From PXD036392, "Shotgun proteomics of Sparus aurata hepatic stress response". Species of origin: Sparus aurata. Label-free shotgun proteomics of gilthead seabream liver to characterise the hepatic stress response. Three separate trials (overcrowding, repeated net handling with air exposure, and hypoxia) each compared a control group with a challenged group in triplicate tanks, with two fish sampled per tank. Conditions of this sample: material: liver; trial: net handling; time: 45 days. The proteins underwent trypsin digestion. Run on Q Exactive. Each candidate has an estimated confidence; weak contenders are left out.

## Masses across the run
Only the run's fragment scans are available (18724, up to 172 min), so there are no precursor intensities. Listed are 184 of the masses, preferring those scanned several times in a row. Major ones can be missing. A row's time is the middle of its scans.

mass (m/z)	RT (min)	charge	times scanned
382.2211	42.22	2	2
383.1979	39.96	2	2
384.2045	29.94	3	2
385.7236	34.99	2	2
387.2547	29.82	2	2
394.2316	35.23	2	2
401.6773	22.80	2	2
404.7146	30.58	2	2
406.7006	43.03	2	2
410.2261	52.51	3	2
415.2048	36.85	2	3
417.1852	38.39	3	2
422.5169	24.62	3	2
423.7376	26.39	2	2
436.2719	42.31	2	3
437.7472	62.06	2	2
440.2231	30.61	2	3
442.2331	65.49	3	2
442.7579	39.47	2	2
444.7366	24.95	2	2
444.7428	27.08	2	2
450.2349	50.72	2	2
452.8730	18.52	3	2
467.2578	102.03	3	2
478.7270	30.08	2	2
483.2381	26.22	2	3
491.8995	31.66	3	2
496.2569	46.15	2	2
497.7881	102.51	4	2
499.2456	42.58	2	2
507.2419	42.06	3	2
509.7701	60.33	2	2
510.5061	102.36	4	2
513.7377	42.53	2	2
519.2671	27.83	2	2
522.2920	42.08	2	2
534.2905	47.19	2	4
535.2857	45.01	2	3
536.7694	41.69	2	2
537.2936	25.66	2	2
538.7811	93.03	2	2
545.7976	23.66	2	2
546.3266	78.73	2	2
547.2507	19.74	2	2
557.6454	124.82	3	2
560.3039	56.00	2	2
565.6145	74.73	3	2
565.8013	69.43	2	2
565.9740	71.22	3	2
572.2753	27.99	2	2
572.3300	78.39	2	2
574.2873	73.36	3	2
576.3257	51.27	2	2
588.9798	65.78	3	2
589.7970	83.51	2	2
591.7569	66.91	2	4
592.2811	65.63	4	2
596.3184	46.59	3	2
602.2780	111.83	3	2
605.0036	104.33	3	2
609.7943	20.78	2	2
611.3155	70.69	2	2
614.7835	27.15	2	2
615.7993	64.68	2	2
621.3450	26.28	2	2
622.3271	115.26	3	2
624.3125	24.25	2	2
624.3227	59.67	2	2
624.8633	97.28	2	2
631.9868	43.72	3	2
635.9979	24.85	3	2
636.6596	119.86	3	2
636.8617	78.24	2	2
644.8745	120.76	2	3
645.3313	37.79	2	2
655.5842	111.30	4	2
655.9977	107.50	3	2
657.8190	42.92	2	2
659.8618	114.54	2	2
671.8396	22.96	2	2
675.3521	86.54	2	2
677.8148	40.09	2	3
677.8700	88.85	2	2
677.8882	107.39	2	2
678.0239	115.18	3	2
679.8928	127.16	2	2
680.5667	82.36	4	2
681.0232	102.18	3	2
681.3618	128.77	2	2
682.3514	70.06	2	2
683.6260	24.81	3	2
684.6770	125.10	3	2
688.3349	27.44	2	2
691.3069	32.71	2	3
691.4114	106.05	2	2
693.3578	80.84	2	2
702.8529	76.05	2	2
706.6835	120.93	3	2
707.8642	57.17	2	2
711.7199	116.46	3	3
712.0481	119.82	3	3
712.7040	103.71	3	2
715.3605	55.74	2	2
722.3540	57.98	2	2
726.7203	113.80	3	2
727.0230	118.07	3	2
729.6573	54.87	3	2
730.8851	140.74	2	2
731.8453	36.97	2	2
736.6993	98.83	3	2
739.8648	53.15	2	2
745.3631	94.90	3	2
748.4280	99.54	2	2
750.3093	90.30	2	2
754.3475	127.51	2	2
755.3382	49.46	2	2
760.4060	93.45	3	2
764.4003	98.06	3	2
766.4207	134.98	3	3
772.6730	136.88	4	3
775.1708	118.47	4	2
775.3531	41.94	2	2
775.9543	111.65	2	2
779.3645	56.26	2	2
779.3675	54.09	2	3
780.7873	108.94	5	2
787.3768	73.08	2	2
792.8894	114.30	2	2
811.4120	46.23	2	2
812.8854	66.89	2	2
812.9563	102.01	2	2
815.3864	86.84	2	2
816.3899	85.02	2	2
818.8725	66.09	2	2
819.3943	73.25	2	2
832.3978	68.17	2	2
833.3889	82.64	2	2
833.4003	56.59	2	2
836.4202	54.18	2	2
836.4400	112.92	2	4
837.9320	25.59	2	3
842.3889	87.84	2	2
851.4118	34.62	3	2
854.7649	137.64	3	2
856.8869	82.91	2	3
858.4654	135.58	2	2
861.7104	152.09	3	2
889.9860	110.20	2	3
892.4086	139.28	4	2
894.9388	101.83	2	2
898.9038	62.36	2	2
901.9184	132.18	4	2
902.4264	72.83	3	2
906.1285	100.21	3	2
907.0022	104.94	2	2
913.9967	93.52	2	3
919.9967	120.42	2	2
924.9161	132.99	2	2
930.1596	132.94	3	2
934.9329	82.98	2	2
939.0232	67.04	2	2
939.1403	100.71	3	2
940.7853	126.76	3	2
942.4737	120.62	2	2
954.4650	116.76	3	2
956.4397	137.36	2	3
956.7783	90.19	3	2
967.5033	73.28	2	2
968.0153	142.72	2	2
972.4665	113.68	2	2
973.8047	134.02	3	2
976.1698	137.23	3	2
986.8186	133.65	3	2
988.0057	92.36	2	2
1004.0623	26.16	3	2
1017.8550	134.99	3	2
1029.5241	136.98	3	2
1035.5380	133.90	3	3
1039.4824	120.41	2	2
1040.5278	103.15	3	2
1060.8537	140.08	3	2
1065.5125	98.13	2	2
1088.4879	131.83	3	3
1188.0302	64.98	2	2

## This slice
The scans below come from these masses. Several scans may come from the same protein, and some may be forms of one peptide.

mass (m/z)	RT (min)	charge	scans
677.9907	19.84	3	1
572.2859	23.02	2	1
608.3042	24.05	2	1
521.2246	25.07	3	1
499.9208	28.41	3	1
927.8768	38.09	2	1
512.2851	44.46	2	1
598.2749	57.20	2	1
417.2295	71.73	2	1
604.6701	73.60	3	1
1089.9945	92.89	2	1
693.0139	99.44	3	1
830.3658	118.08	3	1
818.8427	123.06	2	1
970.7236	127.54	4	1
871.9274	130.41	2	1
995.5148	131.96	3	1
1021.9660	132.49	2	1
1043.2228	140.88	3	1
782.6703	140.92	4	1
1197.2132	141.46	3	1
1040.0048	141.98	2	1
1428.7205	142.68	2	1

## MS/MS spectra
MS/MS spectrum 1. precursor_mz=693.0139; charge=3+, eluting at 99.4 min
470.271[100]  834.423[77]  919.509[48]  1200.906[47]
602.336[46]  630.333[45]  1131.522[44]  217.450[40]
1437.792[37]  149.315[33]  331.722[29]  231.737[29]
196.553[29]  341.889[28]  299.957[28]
Proposed peptide: RYPNVFGIGDC[Carbamidomethyl]TNLPTPR
Confidence in the match: low
From: Sulfide:quinone oxidoreductase, mitochondrial (SQOR, A0A671WFM8), if the peptide is right
Interpreted peaks:
470.271[100][y4]  834.423[77][b7]  919.509[48][n/a]  1200.906[47][n/a]
602.336[46][a5]  630.333[45][b5]  1131.522[44][n/a]  217.450[40][n/a]
1437.792[37][n/a]  149.315[33][n/a]  331.722[29][n/a]  231.737[29][n/a]
196.553[29][n/a]  341.889[28][n/a]  299.957[28][n/a]

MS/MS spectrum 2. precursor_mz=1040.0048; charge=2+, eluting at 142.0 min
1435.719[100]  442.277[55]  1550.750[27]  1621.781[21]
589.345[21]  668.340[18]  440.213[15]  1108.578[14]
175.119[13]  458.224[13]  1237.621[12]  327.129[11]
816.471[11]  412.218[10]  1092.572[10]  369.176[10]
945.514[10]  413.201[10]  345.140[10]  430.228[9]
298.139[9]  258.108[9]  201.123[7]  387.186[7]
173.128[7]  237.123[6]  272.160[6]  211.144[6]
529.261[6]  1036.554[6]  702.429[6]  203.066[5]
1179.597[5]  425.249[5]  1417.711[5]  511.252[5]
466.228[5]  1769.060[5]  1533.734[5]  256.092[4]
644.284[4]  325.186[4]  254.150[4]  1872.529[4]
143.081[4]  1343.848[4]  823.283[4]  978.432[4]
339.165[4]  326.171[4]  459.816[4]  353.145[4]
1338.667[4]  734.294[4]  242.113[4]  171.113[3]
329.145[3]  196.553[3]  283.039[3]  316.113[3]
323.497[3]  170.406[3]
Proposed peptide: AADSLADPTEYENLFPGLR
Confidence in the match: very high
From: Coatomer subunit beta' (COPB2, A0A671Z3D3)
Interpreted peaks:
1435.719[100][y12]  442.277[55][y4]  1550.750[27][y13]  1621.781[21][y14]
589.345[21][y5]  668.340[18][n/a]  440.213[15][b5-H2O]  1108.578[14][y9]
175.119[13][y1]  458.224[13][b5]  1237.621[12][y10]  327.129[11][b4-H2O]
816.471[11][y7]  412.218[10][n/a]  1092.572[10][n/a]  369.176[10][n/a]
945.514[10][y8]  413.201[10][n/a]  345.140[10][b4]  430.228[9][a5]
298.139[9][n/a]  258.108[9][b3]  201.123[7][internal SL]  387.186[7][internal ADSL]
173.128[7][internal SL-CO]  237.123[6][n/a]  272.160[6][internal SLA]  211.144[6][n/a]
529.261[6][b6]  1036.554[6][n/a]  702.429[6][y6]  203.066[5][internal DS]
1179.597[5][n/a]  425.249[5][y4-NH3]  1417.711[5][y12-H2O]  511.252[5][b6-H2O]
466.228[5][n/a]  1769.060[5][n/a]  1533.734[5][n/a]  256.092[4][n/a]
644.284[4][b7]  325.186[4][n/a]  254.150[4][internal SLA-H2O]  1872.529[4][n/a]
143.081[4][b2]  1343.848[4][n/a]  823.283[4][n/a]  978.432[4][n/a]
339.165[4][n/a]  326.171[4][n/a]  459.816[4][n/a]  353.145[4][n/a]
1338.667[4][y11]  734.294[4][internal PTEYEN]  242.113[4][n/a]  171.113[3][internal GL]
329.145[3][n/a]  196.553[3][n/a]  283.039[3][n/a]  316.113[3][n/a]
323.497[3][n/a]  170.406[3][n/a]

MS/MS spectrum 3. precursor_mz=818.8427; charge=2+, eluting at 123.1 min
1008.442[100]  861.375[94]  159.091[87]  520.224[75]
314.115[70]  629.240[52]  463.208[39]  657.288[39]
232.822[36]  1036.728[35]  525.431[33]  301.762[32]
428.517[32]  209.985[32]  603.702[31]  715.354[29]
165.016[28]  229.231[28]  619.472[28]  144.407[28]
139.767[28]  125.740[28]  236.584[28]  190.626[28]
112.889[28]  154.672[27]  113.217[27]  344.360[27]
Proposed peptide: [Gln->pyro-Glu]-QAMEWFGFHGGAC[Carbamidomethyl]R
Confidence in the match: high
From: 4-hydroxy-2-oxoglutarate aldolase, mitochondrial (HOGA1, A0A671WT36)
Interpreted peaks:
1008.442[100][y9]  861.375[94][y8]  159.091[87][imm(W)]  520.224[75][y5]
314.115[70][b3]  629.240[52][b5]  463.208[39][y4]  657.288[39][y6]
232.822[36][n/a]  1036.728[35][n/a]  525.431[33][n/a]  301.762[32][n/a]
428.517[32][n/a]  209.985[32][n/a]  603.702[31][n/a]  715.354[29][n/a]
165.016[28][n/a]  229.231[28][n/a]  619.472[28][n/a]  144.407[28][n/a]
139.767[28][n/a]  125.740[28][n/a]  236.584[28][n/a]  190.626[28][n/a]
112.889[28][n/a]  154.672[27][n/a]  113.217[27][n/a]  344.360[27][n/a]

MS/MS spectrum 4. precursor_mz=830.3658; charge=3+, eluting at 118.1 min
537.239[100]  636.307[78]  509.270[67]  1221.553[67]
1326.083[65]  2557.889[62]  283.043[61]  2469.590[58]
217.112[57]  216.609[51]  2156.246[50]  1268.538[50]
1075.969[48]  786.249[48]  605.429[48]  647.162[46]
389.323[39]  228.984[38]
Proposed peptide: HGDNIVNESC[Carbamidomethyl]AAC[Carbamidomethyl]FYLESQFK
Confidence in the match: low
From: a variant or close relative of Glutathione S-transferase rho (LOC115578778, A0A671U177), if the peptide is right
Interpreted peaks:
537.239[100][b5]  636.307[78][b6]  509.270[67][y4]  1221.553[67][y9]
1326.083[65][n/a]  2557.889[62][n/a]  283.043[61][n/a]  2469.590[58][n/a]
217.112[57][n/a]  216.609[51][n/a]  2156.246[50][n/a]  1268.538[50][n/a]
1075.969[48][n/a]  786.249[48][n/a]  605.429[48][n/a]  647.162[46][n/a]
389.323[39][n/a]  228.984[38][n/a]

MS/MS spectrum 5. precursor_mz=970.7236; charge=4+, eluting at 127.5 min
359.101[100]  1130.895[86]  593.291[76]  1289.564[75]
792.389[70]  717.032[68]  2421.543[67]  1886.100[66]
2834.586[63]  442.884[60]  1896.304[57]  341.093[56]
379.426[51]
Proposed peptide: ESC[Carbamidomethyl]LGTTRPATDYPLVTLNEDRNILEEAQGYEPK
Confidence in the match: low
From: Coatomer subunit beta' (COPB2, A0A671Z3D3), if the peptide is right
Interpreted peaks:
359.101[100][b3-H2O]  1130.895[86][y30(3+)]  593.291[76][y5]  1289.564[75][b12]
792.389[70][y7]  717.032[68][n/a]  2421.543[67][n/a]  1886.100[66][n/a]
2834.586[63][n/a]  442.884[60][n/a]  1896.304[57][n/a]  341.093[56][n/a]
379.426[51][n/a]

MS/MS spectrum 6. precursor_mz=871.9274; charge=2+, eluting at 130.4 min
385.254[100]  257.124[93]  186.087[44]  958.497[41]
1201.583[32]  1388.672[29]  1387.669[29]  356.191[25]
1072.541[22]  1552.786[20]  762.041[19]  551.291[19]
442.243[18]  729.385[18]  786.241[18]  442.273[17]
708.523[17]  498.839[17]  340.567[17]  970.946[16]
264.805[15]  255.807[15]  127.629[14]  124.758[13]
Proposed peptide: NAAVWENPDVFDPLR
Confidence in the match: very high
From: aromatase (LOC115567502, A0A671WRG2)
Interpreted peaks:
385.254[100][y3]  257.124[93][b3]  186.087[44][b2]  958.497[41][y8]
1201.583[32][y10]  1388.672[29][y11 13C]  1387.669[29][y11]  356.191[25][b4]
1072.541[22][y9]  1552.786[20][n/a]  762.041[19][n/a]  551.291[19][n/a]
442.243[18][n/a]  729.385[18][y6-NH3]  786.241[18][n/a]  442.273[17][n/a]
708.523[17][n/a]  498.839[17][n/a]  340.567[17][n/a]  970.946[16][n/a]
264.805[15][n/a]  255.807[15][n/a]  127.629[14][n/a]  124.758[13][n/a]

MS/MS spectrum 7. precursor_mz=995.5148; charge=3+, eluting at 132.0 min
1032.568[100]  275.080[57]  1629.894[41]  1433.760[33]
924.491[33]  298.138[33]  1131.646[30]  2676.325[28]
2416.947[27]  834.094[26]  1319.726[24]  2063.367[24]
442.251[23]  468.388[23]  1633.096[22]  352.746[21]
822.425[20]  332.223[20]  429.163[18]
Proposed peptide: NC[Carbamidomethyl]PEAVIC[Carbamidomethyl]IIANPVNSTVPITSEVMKK
Confidence in the match: high
From: Malate dehydrogenase (MDH2, A0A671X6Z0)
Interpreted peaks:
1032.568[100][y9]  275.080[57][b2]  1629.894[41][y15]  1433.760[33][y13]
924.491[33][n/a]  298.138[33][internal PEA]  1131.646[30][y10]  2676.325[28][n/a]
2416.947[27][n/a]  834.094[26][n/a]  1319.726[24][y12]  2063.367[24][n/a]
442.251[23][n/a]  468.388[23][n/a]  1633.096[22][n/a]  352.746[21][n/a]
822.425[20][y7]  332.223[20][n/a]  429.163[18][n/a]

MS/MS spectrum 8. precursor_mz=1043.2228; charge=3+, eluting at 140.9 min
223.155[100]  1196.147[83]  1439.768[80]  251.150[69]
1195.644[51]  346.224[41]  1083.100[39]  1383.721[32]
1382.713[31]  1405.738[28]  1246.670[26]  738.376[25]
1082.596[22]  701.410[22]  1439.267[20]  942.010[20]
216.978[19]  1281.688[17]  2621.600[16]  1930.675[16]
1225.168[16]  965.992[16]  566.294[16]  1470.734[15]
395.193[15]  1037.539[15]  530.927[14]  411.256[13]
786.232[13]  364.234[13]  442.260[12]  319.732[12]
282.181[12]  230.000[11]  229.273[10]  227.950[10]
Proposed peptide: HILSDATPEPALPLGVLTSENRDVWAGLR
Confidence in the match: high
From: Carnitine O-palmitoyltransferase 2, mitochondrial (CPT2, A0A671UYL3)
Interpreted peaks:
223.155[100][a2]  1196.147[83][y22(2+) 13C]  1439.768[80][n/a]  251.150[69][b2]
1195.644[51][y22(2+)]  346.224[41][b3-H2O]  1083.100[39][y20(2+) 13C]  1383.721[32][n/a]
1382.713[31][y26(2+)]  1405.738[28][n/a]  1246.670[26][n/a]  738.376[25][b7]
1082.596[22][y20(2+)]  701.410[22][y6]  1439.267[20][y27(2+)]  942.010[20][y17(2+)]
216.978[19][n/a]  1281.688[17][y24(2+)]  2621.600[16][n/a]  1930.675[16][n/a]
1225.168[16][n/a]  965.992[16][n/a]  566.294[16][b5]  1470.734[15][n/a]
395.193[15][internal PEPA]  1037.539[15][precursor-NH3(3+)]  530.927[14][n/a]  411.256[13][n/a]
786.232[13][n/a]  364.234[13][b3]  442.260[12][n/a]  319.732[12][n/a]
282.181[12][internal PAL]  230.000[11][n/a]  229.273[10][n/a]  227.950[10][n/a]

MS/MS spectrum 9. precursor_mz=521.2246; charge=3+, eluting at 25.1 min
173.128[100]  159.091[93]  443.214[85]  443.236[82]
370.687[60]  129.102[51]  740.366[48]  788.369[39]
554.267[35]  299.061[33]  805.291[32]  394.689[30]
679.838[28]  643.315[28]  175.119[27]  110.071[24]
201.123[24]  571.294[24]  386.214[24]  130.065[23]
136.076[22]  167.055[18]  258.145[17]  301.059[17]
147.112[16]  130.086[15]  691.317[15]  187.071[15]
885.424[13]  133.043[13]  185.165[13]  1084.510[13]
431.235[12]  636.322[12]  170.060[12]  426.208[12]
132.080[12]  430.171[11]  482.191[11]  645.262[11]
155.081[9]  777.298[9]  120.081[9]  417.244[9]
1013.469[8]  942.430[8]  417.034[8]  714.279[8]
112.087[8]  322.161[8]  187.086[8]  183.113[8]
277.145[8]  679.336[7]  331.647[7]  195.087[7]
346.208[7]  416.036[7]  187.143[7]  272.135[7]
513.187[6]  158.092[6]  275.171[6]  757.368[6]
Proposed peptide: YEHGTGC[Carbamidomethyl]WQGPNR
Confidence in the match: very high
From: Glucosidase 2 subunit beta (PRKCSH, A0A671V788)
Interpreted peaks:
173.128[100][n/a]  159.091[93][imm(W)]  443.214[85][n/a]  443.236[82][y4]
370.687[60][n/a]  129.102[51][n/a]  740.366[48][n/a]  788.369[39][n/a]
554.267[35][y5-NH3]  299.061[33][n/a]  805.291[32][b7]  394.689[30][n/a]
679.838[28][n/a]  643.315[28][n/a]  175.119[27][y1]  110.071[24][imm(H)]
201.123[24][n/a]  571.294[24][y5]  386.214[24][y3]  130.065[23][n/a]
136.076[22][imm(Y)]  167.055[18][n/a]  258.145[17][n/a]  301.059[17][n/a]
147.112[16][n/a]  130.086[15][n/a]  691.317[15][n/a]  187.071[15][n/a]
885.424[13][n/a]  133.043[13][imm(C(cam))]  185.165[13][n/a]  1084.510[13][n/a]
431.235[12][n/a]  636.322[12][n/a]  170.060[12][n/a]  426.208[12][y4-NH3]
132.080[12][n/a]  430.171[11][b3]  482.191[11][n/a]  645.262[11][b6]
155.081[9][n/a]  777.298[9][a7]  120.081[9][n/a]  417.244[9][n/a]
1013.469[8][n/a]  942.430[8][n/a]  417.034[8][n/a]  714.279[8][n/a]
112.087[8][imm(R-NH3)]  322.161[8][n/a]  187.086[8][n/a]  183.113[8][n/a]
277.145[8][n/a]  679.336[7][n/a]  331.647[7][n/a]  195.087[7][n/a]
346.208[7][n/a]  416.036[7][n/a]  187.143[7][n/a]  272.135[7][y2-NH3]
513.187[6][n/a]  158.092[6][y1-NH3]  275.171[6][n/a]  757.368[6][y6]

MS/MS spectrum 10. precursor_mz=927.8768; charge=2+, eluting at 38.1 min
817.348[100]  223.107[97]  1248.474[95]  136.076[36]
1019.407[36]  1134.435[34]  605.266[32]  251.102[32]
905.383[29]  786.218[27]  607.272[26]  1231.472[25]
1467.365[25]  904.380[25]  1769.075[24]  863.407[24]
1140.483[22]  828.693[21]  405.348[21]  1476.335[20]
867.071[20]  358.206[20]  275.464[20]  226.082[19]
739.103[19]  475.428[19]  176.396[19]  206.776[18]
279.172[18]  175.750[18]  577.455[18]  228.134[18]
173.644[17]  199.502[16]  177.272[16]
Proposed peptide: SYENLNDDSPDC[Carbamidomethyl]SGGPK
Confidence in the match: very high
From: Transmembrane 9 superfamily member (TM9SF2, A0A671X164)
Interpreted peaks:
817.348[100][y8]  223.107[97][a2]  1248.474[95][y12]  136.076[36][imm(Y)]
1019.407[36][y10]  1134.435[34][y11]  605.266[32][y6]  251.102[32][b2]
905.383[29][n/a]  786.218[27][n/a]  607.272[26][b5]  1231.472[25][n/a]
1467.365[25][n/a]  904.380[25][y9]  1769.075[24][n/a]  863.407[24][n/a]
1140.483[22][n/a]  828.693[21][n/a]  405.348[21][n/a]  1476.335[20][n/a]
867.071[20][n/a]  358.206[20][y4]  275.464[20][n/a]  226.082[19][n/a]
739.103[19][n/a]  475.428[19][n/a]  176.396[19][n/a]  206.776[18][n/a]
279.172[18][n/a]  175.750[18][n/a]  577.455[18][n/a]  228.134[18][internal NL]
173.644[17][n/a]  199.502[16][n/a]  177.272[16][n/a]

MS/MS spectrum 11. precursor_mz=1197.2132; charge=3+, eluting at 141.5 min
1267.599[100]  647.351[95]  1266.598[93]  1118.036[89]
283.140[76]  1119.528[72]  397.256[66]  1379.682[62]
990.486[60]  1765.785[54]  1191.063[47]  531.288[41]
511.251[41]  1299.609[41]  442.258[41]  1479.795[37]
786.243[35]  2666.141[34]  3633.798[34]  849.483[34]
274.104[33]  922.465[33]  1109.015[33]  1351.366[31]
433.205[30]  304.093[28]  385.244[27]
Proposed peptide: GFVETGDQNSSSFPGQIDNTELFEDLDSYHLK
Confidence in the match: high
From: ubiquitinyl hydrolase 1 (USP11, A0A671YQR4)
Interpreted peaks:
1267.599[100][y10 13C]  647.351[95][y5]  1266.598[93][y10]  1118.036[89][n/a]
283.140[76][internal PGQ]  1119.528[72][y9]  397.256[66][y3]  1379.682[62][y11]
990.486[60][y8]  1765.785[54][n/a]  1191.063[47][y20(2+)]  531.288[41][n/a]
511.251[41][internal PGQID]  1299.609[41][n/a]  442.258[41][n/a]  1479.795[37][n/a]
786.243[35][n/a]  2666.141[34][n/a]  3633.798[34][n/a]  849.483[34][n/a]
274.104[33][internal TGD]  922.465[33][n/a]  1109.015[33][y19-NH3(2+)]  1351.366[31][n/a]
433.205[30][b4]  304.093[28][n/a]  385.244[27][n/a]

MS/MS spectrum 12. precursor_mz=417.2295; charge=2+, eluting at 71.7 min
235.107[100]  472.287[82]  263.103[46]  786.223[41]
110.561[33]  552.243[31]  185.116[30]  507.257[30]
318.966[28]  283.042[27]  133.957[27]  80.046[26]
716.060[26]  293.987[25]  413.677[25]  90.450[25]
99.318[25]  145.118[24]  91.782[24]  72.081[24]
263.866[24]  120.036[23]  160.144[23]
Proposed peptide: DFVPSLR
Confidence in the match: high
From: Solute carrier organic anion transporter family member (LOC115595510, A0A671Y4N4)
Interpreted peaks:
235.107[100][a2]  472.287[82][y4]  263.103[46][b2]  786.223[41][n/a]
110.561[33][n/a]  552.243[31][n/a]  185.116[30][n/a]  507.257[30][n/a]
318.966[28][n/a]  283.042[27][n/a]  133.957[27][n/a]  80.046[26][n/a]
716.060[26][n/a]  293.987[25][n/a]  413.677[25][n/a]  90.450[25][n/a]
99.318[25][n/a]  145.118[24][n/a]  91.782[24][n/a]  72.081[24][imm(V)]
263.866[24][n/a]  120.036[23][n/a]  160.144[23][n/a]

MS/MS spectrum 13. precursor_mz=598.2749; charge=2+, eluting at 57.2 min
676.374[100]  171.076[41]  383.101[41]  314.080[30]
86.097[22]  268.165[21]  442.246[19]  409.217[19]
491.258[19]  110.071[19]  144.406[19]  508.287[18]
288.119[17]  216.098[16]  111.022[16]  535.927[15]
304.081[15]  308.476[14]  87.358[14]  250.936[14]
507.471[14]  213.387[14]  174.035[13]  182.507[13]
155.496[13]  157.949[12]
Proposed peptide: none found

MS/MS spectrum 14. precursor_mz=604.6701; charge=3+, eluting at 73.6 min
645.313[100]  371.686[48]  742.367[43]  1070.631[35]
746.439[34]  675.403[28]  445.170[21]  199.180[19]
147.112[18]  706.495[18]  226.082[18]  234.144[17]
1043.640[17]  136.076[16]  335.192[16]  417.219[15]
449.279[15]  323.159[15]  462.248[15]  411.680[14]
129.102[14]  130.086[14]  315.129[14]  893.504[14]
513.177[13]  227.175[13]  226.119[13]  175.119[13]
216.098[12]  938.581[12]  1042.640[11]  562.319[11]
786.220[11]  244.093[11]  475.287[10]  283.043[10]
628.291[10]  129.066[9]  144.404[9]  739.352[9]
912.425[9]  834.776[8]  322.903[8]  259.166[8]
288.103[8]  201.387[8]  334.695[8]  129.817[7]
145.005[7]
Proposed peptide: ILIRPIYSNPPMNGAR
Confidence in the match: high
From: Aspartate aminotransferase (GOT2, A0A671UCE4)
Interpreted peaks:
645.313[100][y6]  371.686[48][y7(2+)]  742.367[43][y7]  1070.631[35][b9]
746.439[34][n/a]  675.403[28][n/a]  445.170[21][n/a]  199.180[19][a2]
147.112[18][n/a]  706.495[18][b6]  226.082[18][n/a]  234.144[17][n/a]
1043.640[17][n/a]  136.076[16][imm(Y)]  335.192[16][n/a]  417.219[15][y4]
449.279[15][n/a]  323.159[15][y6(2+)]  462.248[15][n/a]  411.680[14][n/a]
129.102[14][n/a]  130.086[14][n/a]  315.129[14][n/a]  893.504[14][n/a]
513.177[13][n/a]  227.175[13][b2]  226.119[13][n/a]  175.119[13][y1]
216.098[12][n/a]  938.581[12][b8-H2O]  1042.640[11][a9]  562.319[11][n/a]
786.220[11][n/a]  244.093[11][n/a]  475.287[10][n/a]  283.043[10][n/a]
628.291[10][y6-NH3]  129.066[9][internal GA]  144.404[9][n/a]  739.352[9][n/a]
912.425[9][n/a]  834.776[8][n/a]  322.903[8][n/a]  259.166[8][n/a]
288.103[8][n/a]  201.387[8][n/a]  334.695[8][n/a]  129.817[7][n/a]
145.005[7][n/a]

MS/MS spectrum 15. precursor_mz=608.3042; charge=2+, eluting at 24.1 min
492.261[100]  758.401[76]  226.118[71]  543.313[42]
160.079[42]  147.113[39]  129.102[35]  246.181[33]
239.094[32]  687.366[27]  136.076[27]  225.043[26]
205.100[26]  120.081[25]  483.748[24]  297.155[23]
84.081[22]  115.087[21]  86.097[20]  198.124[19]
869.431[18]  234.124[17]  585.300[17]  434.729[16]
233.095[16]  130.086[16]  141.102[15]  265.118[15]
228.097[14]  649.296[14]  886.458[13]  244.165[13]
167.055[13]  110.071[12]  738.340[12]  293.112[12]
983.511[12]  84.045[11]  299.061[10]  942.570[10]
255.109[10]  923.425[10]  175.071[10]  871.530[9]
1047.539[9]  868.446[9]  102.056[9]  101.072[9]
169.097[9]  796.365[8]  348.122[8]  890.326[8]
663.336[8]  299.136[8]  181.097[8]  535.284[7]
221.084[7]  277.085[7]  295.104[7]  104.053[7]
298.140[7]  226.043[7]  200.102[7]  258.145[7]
Proposed peptide: MTPQAGSPAEVK
Confidence in the match: very high
From: Cordon-bleu WH2 repeat protein like 1 (COBLL1, A0A671XJD6)
Interpreted peaks:
492.261[100][y10(2+)]  758.401[76][y8]  226.118[71][n/a]  543.313[42][y5]
160.079[42][n/a]  147.113[39][y1]  129.102[35][y1-H2O]  246.181[33][y2]
239.094[32][n/a]  687.366[27][y7]  136.076[27][n/a]  225.043[26][n/a]
205.100[26][a2]  120.081[25][n/a]  483.748[24][y10-NH3(2+)]  297.155[23][internal PQA]
84.081[22][imm(K-NH3)]  115.087[21][n/a]  86.097[20][n/a]  198.124[19][n/a]
869.431[18][y9-NH3]  234.124[17][n/a]  585.300[17][n/a]  434.729[16][y9-H2O(2+)]
233.095[16][b2]  130.086[16][y1-NH3]  141.102[15][n/a]  265.118[15][n/a]
228.097[14][n/a]  649.296[14][n/a]  886.458[13][y9]  244.165[13][n/a]
167.055[13][n/a]  110.071[12][n/a]  738.340[12][n/a]  293.112[12][n/a]
983.511[12][y10]  84.045[11][imm(E-H2O)]  299.061[10][n/a]  942.570[10][n/a]
255.109[10][n/a]  923.425[10][n/a]  175.071[10][n/a]  871.530[9][n/a]
1047.539[9][n/a]  868.446[9][y9-H2O]  102.056[9][imm(E)]  101.072[9][imm(Q)]
169.097[9][n/a]  796.365[8][n/a]  348.122[8][n/a]  890.326[8][n/a]
663.336[8][n/a]  299.136[8][n/a]  181.097[8][n/a]  535.284[7][n/a]
221.084[7][n/a]  277.085[7][n/a]  295.104[7][n/a]  104.053[7][imm(M)]
298.140[7][internal PAE]  226.043[7][n/a]  200.102[7][n/a]  258.145[7][n/a]

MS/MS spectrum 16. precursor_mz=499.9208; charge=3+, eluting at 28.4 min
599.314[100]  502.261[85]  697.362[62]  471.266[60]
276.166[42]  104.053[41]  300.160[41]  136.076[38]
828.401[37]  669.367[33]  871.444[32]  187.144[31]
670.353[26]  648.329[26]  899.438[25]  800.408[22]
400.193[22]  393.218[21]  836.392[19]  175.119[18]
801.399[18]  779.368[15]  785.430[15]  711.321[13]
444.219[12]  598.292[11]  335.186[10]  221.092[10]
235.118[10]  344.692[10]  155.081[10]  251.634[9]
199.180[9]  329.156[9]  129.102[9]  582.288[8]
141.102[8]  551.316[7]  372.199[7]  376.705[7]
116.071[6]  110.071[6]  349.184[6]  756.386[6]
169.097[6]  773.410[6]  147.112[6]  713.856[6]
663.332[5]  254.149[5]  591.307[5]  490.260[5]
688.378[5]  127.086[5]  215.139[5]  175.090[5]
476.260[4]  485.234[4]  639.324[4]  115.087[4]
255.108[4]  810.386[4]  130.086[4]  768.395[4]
Proposed peptide: ATDRPGVMAPPETR
Confidence in the match: very high
From: Alcohol dehydrogenase 1-like (LOC115566408, A0A671WYC0)
Interpreted peaks:
599.314[100][y5]  502.261[85][y4]  697.362[62][b7]  471.266[60][n/a]
276.166[42][y2]  104.053[41][imm(M)]  300.160[41][y5(2+)]  136.076[38][n/a]
828.401[37][b8]  669.367[33][a7]  871.444[32][a9]  187.144[31][n/a]
670.353[26][y6]  648.329[26][n/a]  899.438[25][b9]  800.408[22][a8]
400.193[22][n/a]  393.218[21][n/a]  836.392[19][n/a]  175.119[18][y1]
801.399[18][n/a]  779.368[15][n/a]  785.430[15][n/a]  711.321[13][n/a]
444.219[12][b4]  598.292[11][b6]  335.186[10][n/a]  221.092[10][n/a]
235.118[10][n/a]  344.692[10][n/a]  155.081[10][b2-H2O]  251.634[9][y4(2+)]
199.180[9][n/a]  329.156[9][n/a]  129.102[9][n/a]  582.288[8][y5-NH3]
141.102[8][internal AP-CO]  551.316[7][n/a]  372.199[7][n/a]  376.705[7][n/a]
116.071[6][n/a]  110.071[6][n/a]  349.184[6][b7(2+)]  756.386[6][n/a]
169.097[6][internal AP]  773.410[6][n/a]  147.112[6][n/a]  713.856[6][y13(2+)]
663.332[5][y12(2+)]  254.149[5][internal PGV]  591.307[5][n/a]  490.260[5][n/a]
688.378[5][n/a]  127.086[5][n/a]  215.139[5][n/a]  175.090[5][n/a]
476.260[4][n/a]  485.234[4][y4-NH3]  639.324[4][n/a]  115.087[4][n/a]
255.108[4][n/a]  810.386[4][b8-H2O]  130.086[4][n/a]  768.395[4][n/a]

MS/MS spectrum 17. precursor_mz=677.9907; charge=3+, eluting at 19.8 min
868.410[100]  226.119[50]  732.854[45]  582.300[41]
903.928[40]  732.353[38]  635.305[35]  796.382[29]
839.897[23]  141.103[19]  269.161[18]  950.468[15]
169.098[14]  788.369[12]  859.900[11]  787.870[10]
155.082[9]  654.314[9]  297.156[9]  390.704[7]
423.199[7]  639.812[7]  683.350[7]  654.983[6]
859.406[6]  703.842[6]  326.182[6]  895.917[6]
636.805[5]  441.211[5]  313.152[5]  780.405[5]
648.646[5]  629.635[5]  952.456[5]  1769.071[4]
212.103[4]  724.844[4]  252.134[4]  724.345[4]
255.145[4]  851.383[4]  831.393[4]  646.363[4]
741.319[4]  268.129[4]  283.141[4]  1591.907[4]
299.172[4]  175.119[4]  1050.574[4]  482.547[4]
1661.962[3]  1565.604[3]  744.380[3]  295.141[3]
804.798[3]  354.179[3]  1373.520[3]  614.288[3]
Proposed peptide: no reliable match

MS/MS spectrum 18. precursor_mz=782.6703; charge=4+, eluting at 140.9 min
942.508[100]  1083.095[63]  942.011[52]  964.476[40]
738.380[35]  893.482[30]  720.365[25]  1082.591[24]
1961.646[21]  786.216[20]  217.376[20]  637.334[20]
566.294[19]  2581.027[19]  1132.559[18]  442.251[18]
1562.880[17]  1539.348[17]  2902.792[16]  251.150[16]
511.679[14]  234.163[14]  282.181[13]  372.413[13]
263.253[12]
Same neutral mass as scan 8, at another charge and at about the same time. The peaks in common include scan 8's b2, b5, b7, y17(2+) and y20(2+).
Proposed peptide: HILSDATPEPALPLGVLTSENRDVWAGLR
Confidence in the match: high
From: Carnitine O-palmitoyltransferase 2, mitochondrial (CPT2, A0A671UYL3)
Interpreted peaks:
942.508[100][y17(2+) 13C]  1083.095[63][n/a]  942.011[52][y17(2+)]  964.476[40][b9]
738.380[35][b7]  893.482[30][y16(2+)]  720.365[25][b7-H2O]  1082.591[24][y20(2+)]
1961.646[21][n/a]  786.216[20][n/a]  217.376[20][n/a]  637.334[20][b6]
566.294[19][b5]  2581.027[19][n/a]  1132.559[18][b11]  442.251[18][n/a]
1562.880[17][n/a]  1539.348[17][n/a]  2902.792[16][n/a]  251.150[16][b2]
511.679[14][n/a]  234.163[14][n/a]  282.181[13][internal PAL]  372.413[13][n/a]
263.253[12][n/a]

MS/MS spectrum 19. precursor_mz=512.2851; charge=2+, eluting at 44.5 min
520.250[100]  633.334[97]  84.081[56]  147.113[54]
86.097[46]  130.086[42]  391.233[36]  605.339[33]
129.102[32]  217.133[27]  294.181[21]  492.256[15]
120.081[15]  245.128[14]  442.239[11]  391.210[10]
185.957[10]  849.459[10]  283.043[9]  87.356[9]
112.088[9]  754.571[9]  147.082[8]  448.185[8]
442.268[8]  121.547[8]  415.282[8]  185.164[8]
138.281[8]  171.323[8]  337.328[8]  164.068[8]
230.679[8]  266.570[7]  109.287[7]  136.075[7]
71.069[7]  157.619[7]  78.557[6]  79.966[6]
Proposed peptide: RYAEIPFK
Confidence in the match: very high
From: 4-hydroxy-2-oxoglutarate aldolase, mitochondrial (HOGA1, A0A671WT36)
Interpreted peaks:
520.250[100][b4]  633.334[97][b5]  84.081[56][imm(K-NH3)]  147.113[54][y1]
86.097[46][imm(L/I)]  130.086[42][y1-NH3]  391.233[36][y3]  605.339[33][a5]
129.102[32][y1-H2O]  217.133[27][internal PF-CO]  294.181[21][y2]  492.256[15][a4]
120.081[15][imm(F)]  245.128[14][internal PF]  442.239[11][n/a]  391.210[10][b3]
185.957[10][n/a]  849.459[10][n/a]  283.043[9][n/a]  87.356[9][n/a]
112.088[9][imm(R-NH3)]  754.571[9][n/a]  147.082[8][n/a]  448.185[8][n/a]
442.268[8][n/a]  121.547[8][n/a]  415.282[8][n/a]  185.164[8][n/a]
138.281[8][n/a]  171.323[8][n/a]  337.328[8][n/a]  164.068[8][n/a]
230.679[8][n/a]  266.570[7][n/a]  109.287[7][n/a]  136.075[7][imm(Y)]
71.069[7][n/a]  157.619[7][n/a]  78.557[6][n/a]  79.966[6][n/a]

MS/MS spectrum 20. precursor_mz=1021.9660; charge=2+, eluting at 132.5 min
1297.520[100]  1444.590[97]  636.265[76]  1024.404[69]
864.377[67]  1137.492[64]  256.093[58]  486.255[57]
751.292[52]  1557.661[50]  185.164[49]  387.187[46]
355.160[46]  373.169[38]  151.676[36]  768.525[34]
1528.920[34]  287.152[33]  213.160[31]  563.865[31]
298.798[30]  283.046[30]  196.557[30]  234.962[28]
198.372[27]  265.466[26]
Proposed peptide: IVDSALFC[Carbamidomethyl]LC[Carbamidomethyl]LDDENMK
Confidence in the match: very high
From: Carnitine O-palmitoyltransferase 2, mitochondrial (CPT2, A0A671UYL3)
Interpreted peaks:
1297.520[100][y10]  1444.590[97][y11]  636.265[76][y5]  1024.404[69][y8]
864.377[67][y7]  1137.492[64][y9]  256.093[58][n/a]  486.255[57][b5]
751.292[52][y6]  1557.661[50][y12]  185.164[49][a2]  387.187[46][internal DSAL]
355.160[46][n/a]  373.169[38][internal VDSA]  151.676[36][n/a]  768.525[34][n/a]
1528.920[34][n/a]  287.152[33][n/a]  213.160[31][b2]  563.865[31][n/a]
298.798[30][n/a]  283.046[30][n/a]  196.557[30][n/a]  234.962[28][n/a]
198.372[27][n/a]  265.466[26][n/a]

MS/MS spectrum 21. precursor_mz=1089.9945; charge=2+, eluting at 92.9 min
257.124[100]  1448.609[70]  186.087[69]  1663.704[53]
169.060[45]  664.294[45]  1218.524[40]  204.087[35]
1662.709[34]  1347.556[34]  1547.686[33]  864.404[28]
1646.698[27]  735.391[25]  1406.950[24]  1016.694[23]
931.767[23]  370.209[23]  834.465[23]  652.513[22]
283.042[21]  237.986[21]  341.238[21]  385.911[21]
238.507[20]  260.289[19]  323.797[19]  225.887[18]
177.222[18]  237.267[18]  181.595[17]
Proposed peptide: GQALFDVTEGC[Carbamidomethyl]HLSC[Carbamidomethyl]LDEK
Confidence in the match: very high
From: Tripeptidyl-peptidase 1 (TPP1, A0A671XNG4)
Interpreted peaks:
257.124[100][b3]  1448.609[70][y12]  186.087[69][b2]  1663.704[53][y14 13C]
169.060[45][b2-NH3]  664.294[45][y5]  1218.524[40][y10]  204.087[35][n/a]
1662.709[34][y14]  1347.556[34][y11]  1547.686[33][y13]  864.404[28][y7]
1646.698[27][n/a]  735.391[25][n/a]  1406.950[24][n/a]  1016.694[23][n/a]
931.767[23][n/a]  370.209[23][b4]  834.465[23][n/a]  652.513[22][n/a]
283.042[21][n/a]  237.986[21][n/a]  341.238[21][n/a]  385.911[21][n/a]
238.507[20][n/a]  260.289[19][n/a]  323.797[19][n/a]  225.887[18][n/a]
177.222[18][n/a]  237.267[18][n/a]  181.595[17][n/a]

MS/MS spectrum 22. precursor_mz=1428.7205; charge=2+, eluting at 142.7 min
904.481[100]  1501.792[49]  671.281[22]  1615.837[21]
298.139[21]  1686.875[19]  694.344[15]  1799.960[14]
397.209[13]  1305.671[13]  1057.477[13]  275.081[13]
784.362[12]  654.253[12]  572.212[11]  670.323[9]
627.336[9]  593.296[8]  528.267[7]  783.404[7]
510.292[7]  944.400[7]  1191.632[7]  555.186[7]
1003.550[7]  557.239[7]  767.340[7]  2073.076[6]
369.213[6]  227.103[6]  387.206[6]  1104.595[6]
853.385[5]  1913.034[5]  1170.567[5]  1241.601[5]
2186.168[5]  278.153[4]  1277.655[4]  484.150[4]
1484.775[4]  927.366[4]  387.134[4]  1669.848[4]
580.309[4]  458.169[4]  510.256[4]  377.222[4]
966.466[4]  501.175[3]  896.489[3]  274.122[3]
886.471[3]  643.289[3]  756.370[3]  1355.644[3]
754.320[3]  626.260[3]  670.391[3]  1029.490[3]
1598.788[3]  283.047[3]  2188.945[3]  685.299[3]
Compared with scan 7, the neutral mass is about 128.10 Da lighter. Recurring here: scan 7's b2. Shifted by that mass: that scan's y7 to 694.344 (y6 here), y9 to 904.481 (y8 here), y10 to 1003.550 (y9 here), y12 to 1191.632 (y11 here), y13 to 1305.671 (y12 here).
Proposed peptide: NC[Carbamidomethyl]PEAVIC[Carbamidomethyl]IIANPVNSTVPITSEVMK
Confidence in the match: very high
From: Malate dehydrogenase (MDH2, A0A671X6Z0)
Interpreted peaks:
904.481[100][y8]  1501.792[49][y14]  671.281[22][b6]  1615.837[21][y15]
298.139[21][internal PEA]  1686.875[19][y16]  694.344[15][y6]  1799.960[14][y17]
397.209[13][internal PEAV]  1305.671[13][y12]  1057.477[13][b9]  275.081[13][b2]
784.362[12][b7]  654.253[12][b6-NH3]  572.212[11][b5]  670.323[9][internal PEAVIC[Carbamidomethyl]]
627.336[9][internal PITSEV]  593.296[8][y5]  528.267[7][internal PITSE]  783.404[7][n/a]
510.292[7][internal PEAVI]  944.400[7][b8]  1191.632[7][y11]  555.186[7][b5-NH3]
1003.550[7][y9]  557.239[7][n/a]  767.340[7][b7-NH3]  2073.076[6][y19]
369.213[6][n/a]  227.103[6][internal PE]  387.206[6][internal IC[Carbamidomethyl]I]  1104.595[6][y10]
853.385[5][n/a]  1913.034[5][y18]  1170.567[5][b10]  1241.601[5][b11]
2186.168[5][y20]  278.153[4][y2]  1277.655[4][n/a]  484.150[4][b4-NH3]
1484.775[4][y14-NH3]  927.366[4][b8-NH3]  387.134[4][internal C[Carbamidomethyl]PE]  1669.848[4][y16-NH3]
580.309[4][n/a]  458.169[4][internal C[Carbamidomethyl]PEA]  510.256[4][n/a]  377.222[4][y3]
966.466[4][n/a]  501.175[3][b4]  896.489[3][n/a]  274.122[3][internal IC[Carbamidomethyl]]
886.471[3][y8-H2O]  643.289[3][a6]  756.370[3][a7]  1355.644[3][b12]
754.320[3][n/a]  626.260[3][n/a]  670.391[3][n/a]  1029.490[3][a9]
1598.788[3][n/a]  283.047[3][n/a]  2188.945[3][n/a]  685.299[3][n/a]

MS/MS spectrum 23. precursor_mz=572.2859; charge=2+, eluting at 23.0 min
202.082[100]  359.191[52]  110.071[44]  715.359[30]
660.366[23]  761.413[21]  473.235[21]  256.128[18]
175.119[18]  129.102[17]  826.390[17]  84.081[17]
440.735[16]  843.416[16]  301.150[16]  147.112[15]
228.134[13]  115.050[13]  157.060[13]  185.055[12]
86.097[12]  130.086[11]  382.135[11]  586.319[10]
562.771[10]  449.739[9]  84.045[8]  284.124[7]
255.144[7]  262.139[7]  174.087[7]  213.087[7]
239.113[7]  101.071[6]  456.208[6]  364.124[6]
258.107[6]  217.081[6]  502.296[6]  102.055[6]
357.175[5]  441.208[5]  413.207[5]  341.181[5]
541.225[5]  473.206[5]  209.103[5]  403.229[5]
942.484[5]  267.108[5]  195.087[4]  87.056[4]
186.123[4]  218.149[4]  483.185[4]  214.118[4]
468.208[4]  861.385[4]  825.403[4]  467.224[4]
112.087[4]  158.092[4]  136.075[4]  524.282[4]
Proposed peptide: SNVQEINPDK
Confidence in the match: very high
From: a variant or close relative of Sulfide:quinone oxidoreductase, mitochondrial (SQOR, A0A671WFM8)
Interpreted peaks:
202.082[100][b2]  359.191[52][y3]  110.071[44][n/a]  715.359[30][y6]
660.366[23][n/a]  761.413[21][n/a]  473.235[21][y4]  256.128[18][n/a]
175.119[18][n/a]  129.102[17][y1-H2O]  826.390[17][y7-NH3]  84.081[17][imm(K-NH3)]
440.735[16][n/a]  843.416[16][y7]  301.150[16][b3]  147.112[15][y1]
228.134[13][internal VQ]  115.050[13][n/a]  157.060[13][n/a]  185.055[12][b2-NH3]
86.097[12][imm(L/I)]  130.086[11][y1-NH3]  382.135[11][n/a]  586.319[10][y5]
562.771[10][n/a]  449.739[9][n/a]  84.045[8][imm(E-H2O)]  284.124[7][b3-NH3]
255.144[7][n/a]  262.139[7][y2]  174.087[7][a2]  213.087[7][internal PD]
239.113[7][n/a]  101.071[6][imm(Q)]  456.208[6][y4-NH3]  364.124[6][n/a]
258.107[6][internal QE]  217.081[6][n/a]  502.296[6][n/a]  102.055[6][imm(E)]
357.175[5][internal VQE]  441.208[5][n/a]  413.207[5][y7-H2O(2+)]  341.181[5][y3-H2O]
541.225[5][b5-NH3]  473.206[5][n/a]  209.103[5][n/a]  403.229[5][n/a]
942.484[5][y8]  267.108[5][n/a]  195.087[4][n/a]  87.056[4][imm(N)]
186.123[4][internal NV-CO]  218.149[4][n/a]  483.185[4][n/a]  214.118[4][internal NV]
468.208[4][n/a]  861.385[4][n/a]  825.403[4][y7-H2O]  467.224[4][n/a]
112.087[4][n/a]  158.092[4][n/a]  136.075[4][n/a]  524.282[4][n/a]

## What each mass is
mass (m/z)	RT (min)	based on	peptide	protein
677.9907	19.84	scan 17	unknown	-
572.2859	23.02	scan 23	SNVQEINPDK	a variant or close relative of SQOR
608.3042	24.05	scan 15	MTPQAGSPAEVK	COBLL1
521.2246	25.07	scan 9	YEHGTGC[Carbamidomethyl]WQGPNR	PRKCSH
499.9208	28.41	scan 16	ATDRPGVMAPPETR	Alcohol dehydrogenase 1-like (A0A671WYC0)
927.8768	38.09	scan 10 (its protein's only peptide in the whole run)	SYENLNDDSPDC[Carbamidomethyl]SGGPK	TM9SF2 (rests on one peptide)
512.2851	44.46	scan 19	RYAEIPFK	HOGA1
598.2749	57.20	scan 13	unknown	-
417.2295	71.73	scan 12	DFVPSLR	Solute carrier organic anion transporter family member (A0A671Y4N4)
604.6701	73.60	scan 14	ILIRPIYSNPPMNGAR	GOT2
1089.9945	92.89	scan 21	GQALFDVTEGC[Carbamidomethyl]HLSC[Carbamidomethyl]LDEK	TPP1
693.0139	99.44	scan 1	RYPNVFGIGDC[Carbamidomethyl]TNLPTPR (uncertain)	SQOR, if the peptide is right
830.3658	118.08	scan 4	HGDNIVNESC[Carbamidomethyl]AAC[Carbamidomethyl]FYLESQFK (uncertain)	a variant or close relative of Glutathione S-transferase rho (A0A671U177), if the peptide is right
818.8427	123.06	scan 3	[Gln->pyro-Glu]-QAMEWFGFHGGAC[Carbamidomethyl]R	HOGA1
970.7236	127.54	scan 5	ESC[Carbamidomethyl]LGTTRPATDYPLVTLNEDRNILEEAQGYEPK (uncertain)	COPB2, if the peptide is right
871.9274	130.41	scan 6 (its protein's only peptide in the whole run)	NAAVWENPDVFDPLR	aromatase (A0A671WRG2) (rests on one peptide)
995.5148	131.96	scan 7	NC[Carbamidomethyl]PEAVIC[Carbamidomethyl]IIANPVNSTVPITSEVMKK	MDH2
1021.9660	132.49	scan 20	IVDSALFC[Carbamidomethyl]LC[Carbamidomethyl]LDDENMK	CPT2
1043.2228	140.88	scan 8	HILSDATPEPALPLGVLTSENRDVWAGLR	CPT2
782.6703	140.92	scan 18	HILSDATPEPALPLGVLTSENRDVWAGLR	CPT2
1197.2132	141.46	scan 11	GFVETGDQNSSSFPGQIDNTELFEDLDSYHLK	USP11
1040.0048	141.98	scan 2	AADSLADPTEYENLFPGLR	COPB2
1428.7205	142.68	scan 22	NC[Carbamidomethyl]PEAVIC[Carbamidomethyl]IIANPVNSTVPITSEVMK	MDH2

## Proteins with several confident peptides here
- Scans 3 and 19: 2 peptides of 4-hydroxy-2-oxoglutarate aldolase, mitochondrial (HOGA1, A0A671WT36). These scans cover residues 64-71 and 291-304 of its 328 residues.
- Scans 7 and 22: 2 peptides of Malate dehydrogenase (MDH2, A0A671X6Z0). These scans cover residues 130-156 of its 197 residues.
- Scans 8, 18 and 20: 2 peptides of Carnitine O-palmitoyltransferase 2, mitochondrial (CPT2, A0A671UYL3). These scans cover residues 285-313 and 327-343 of its 667 residues.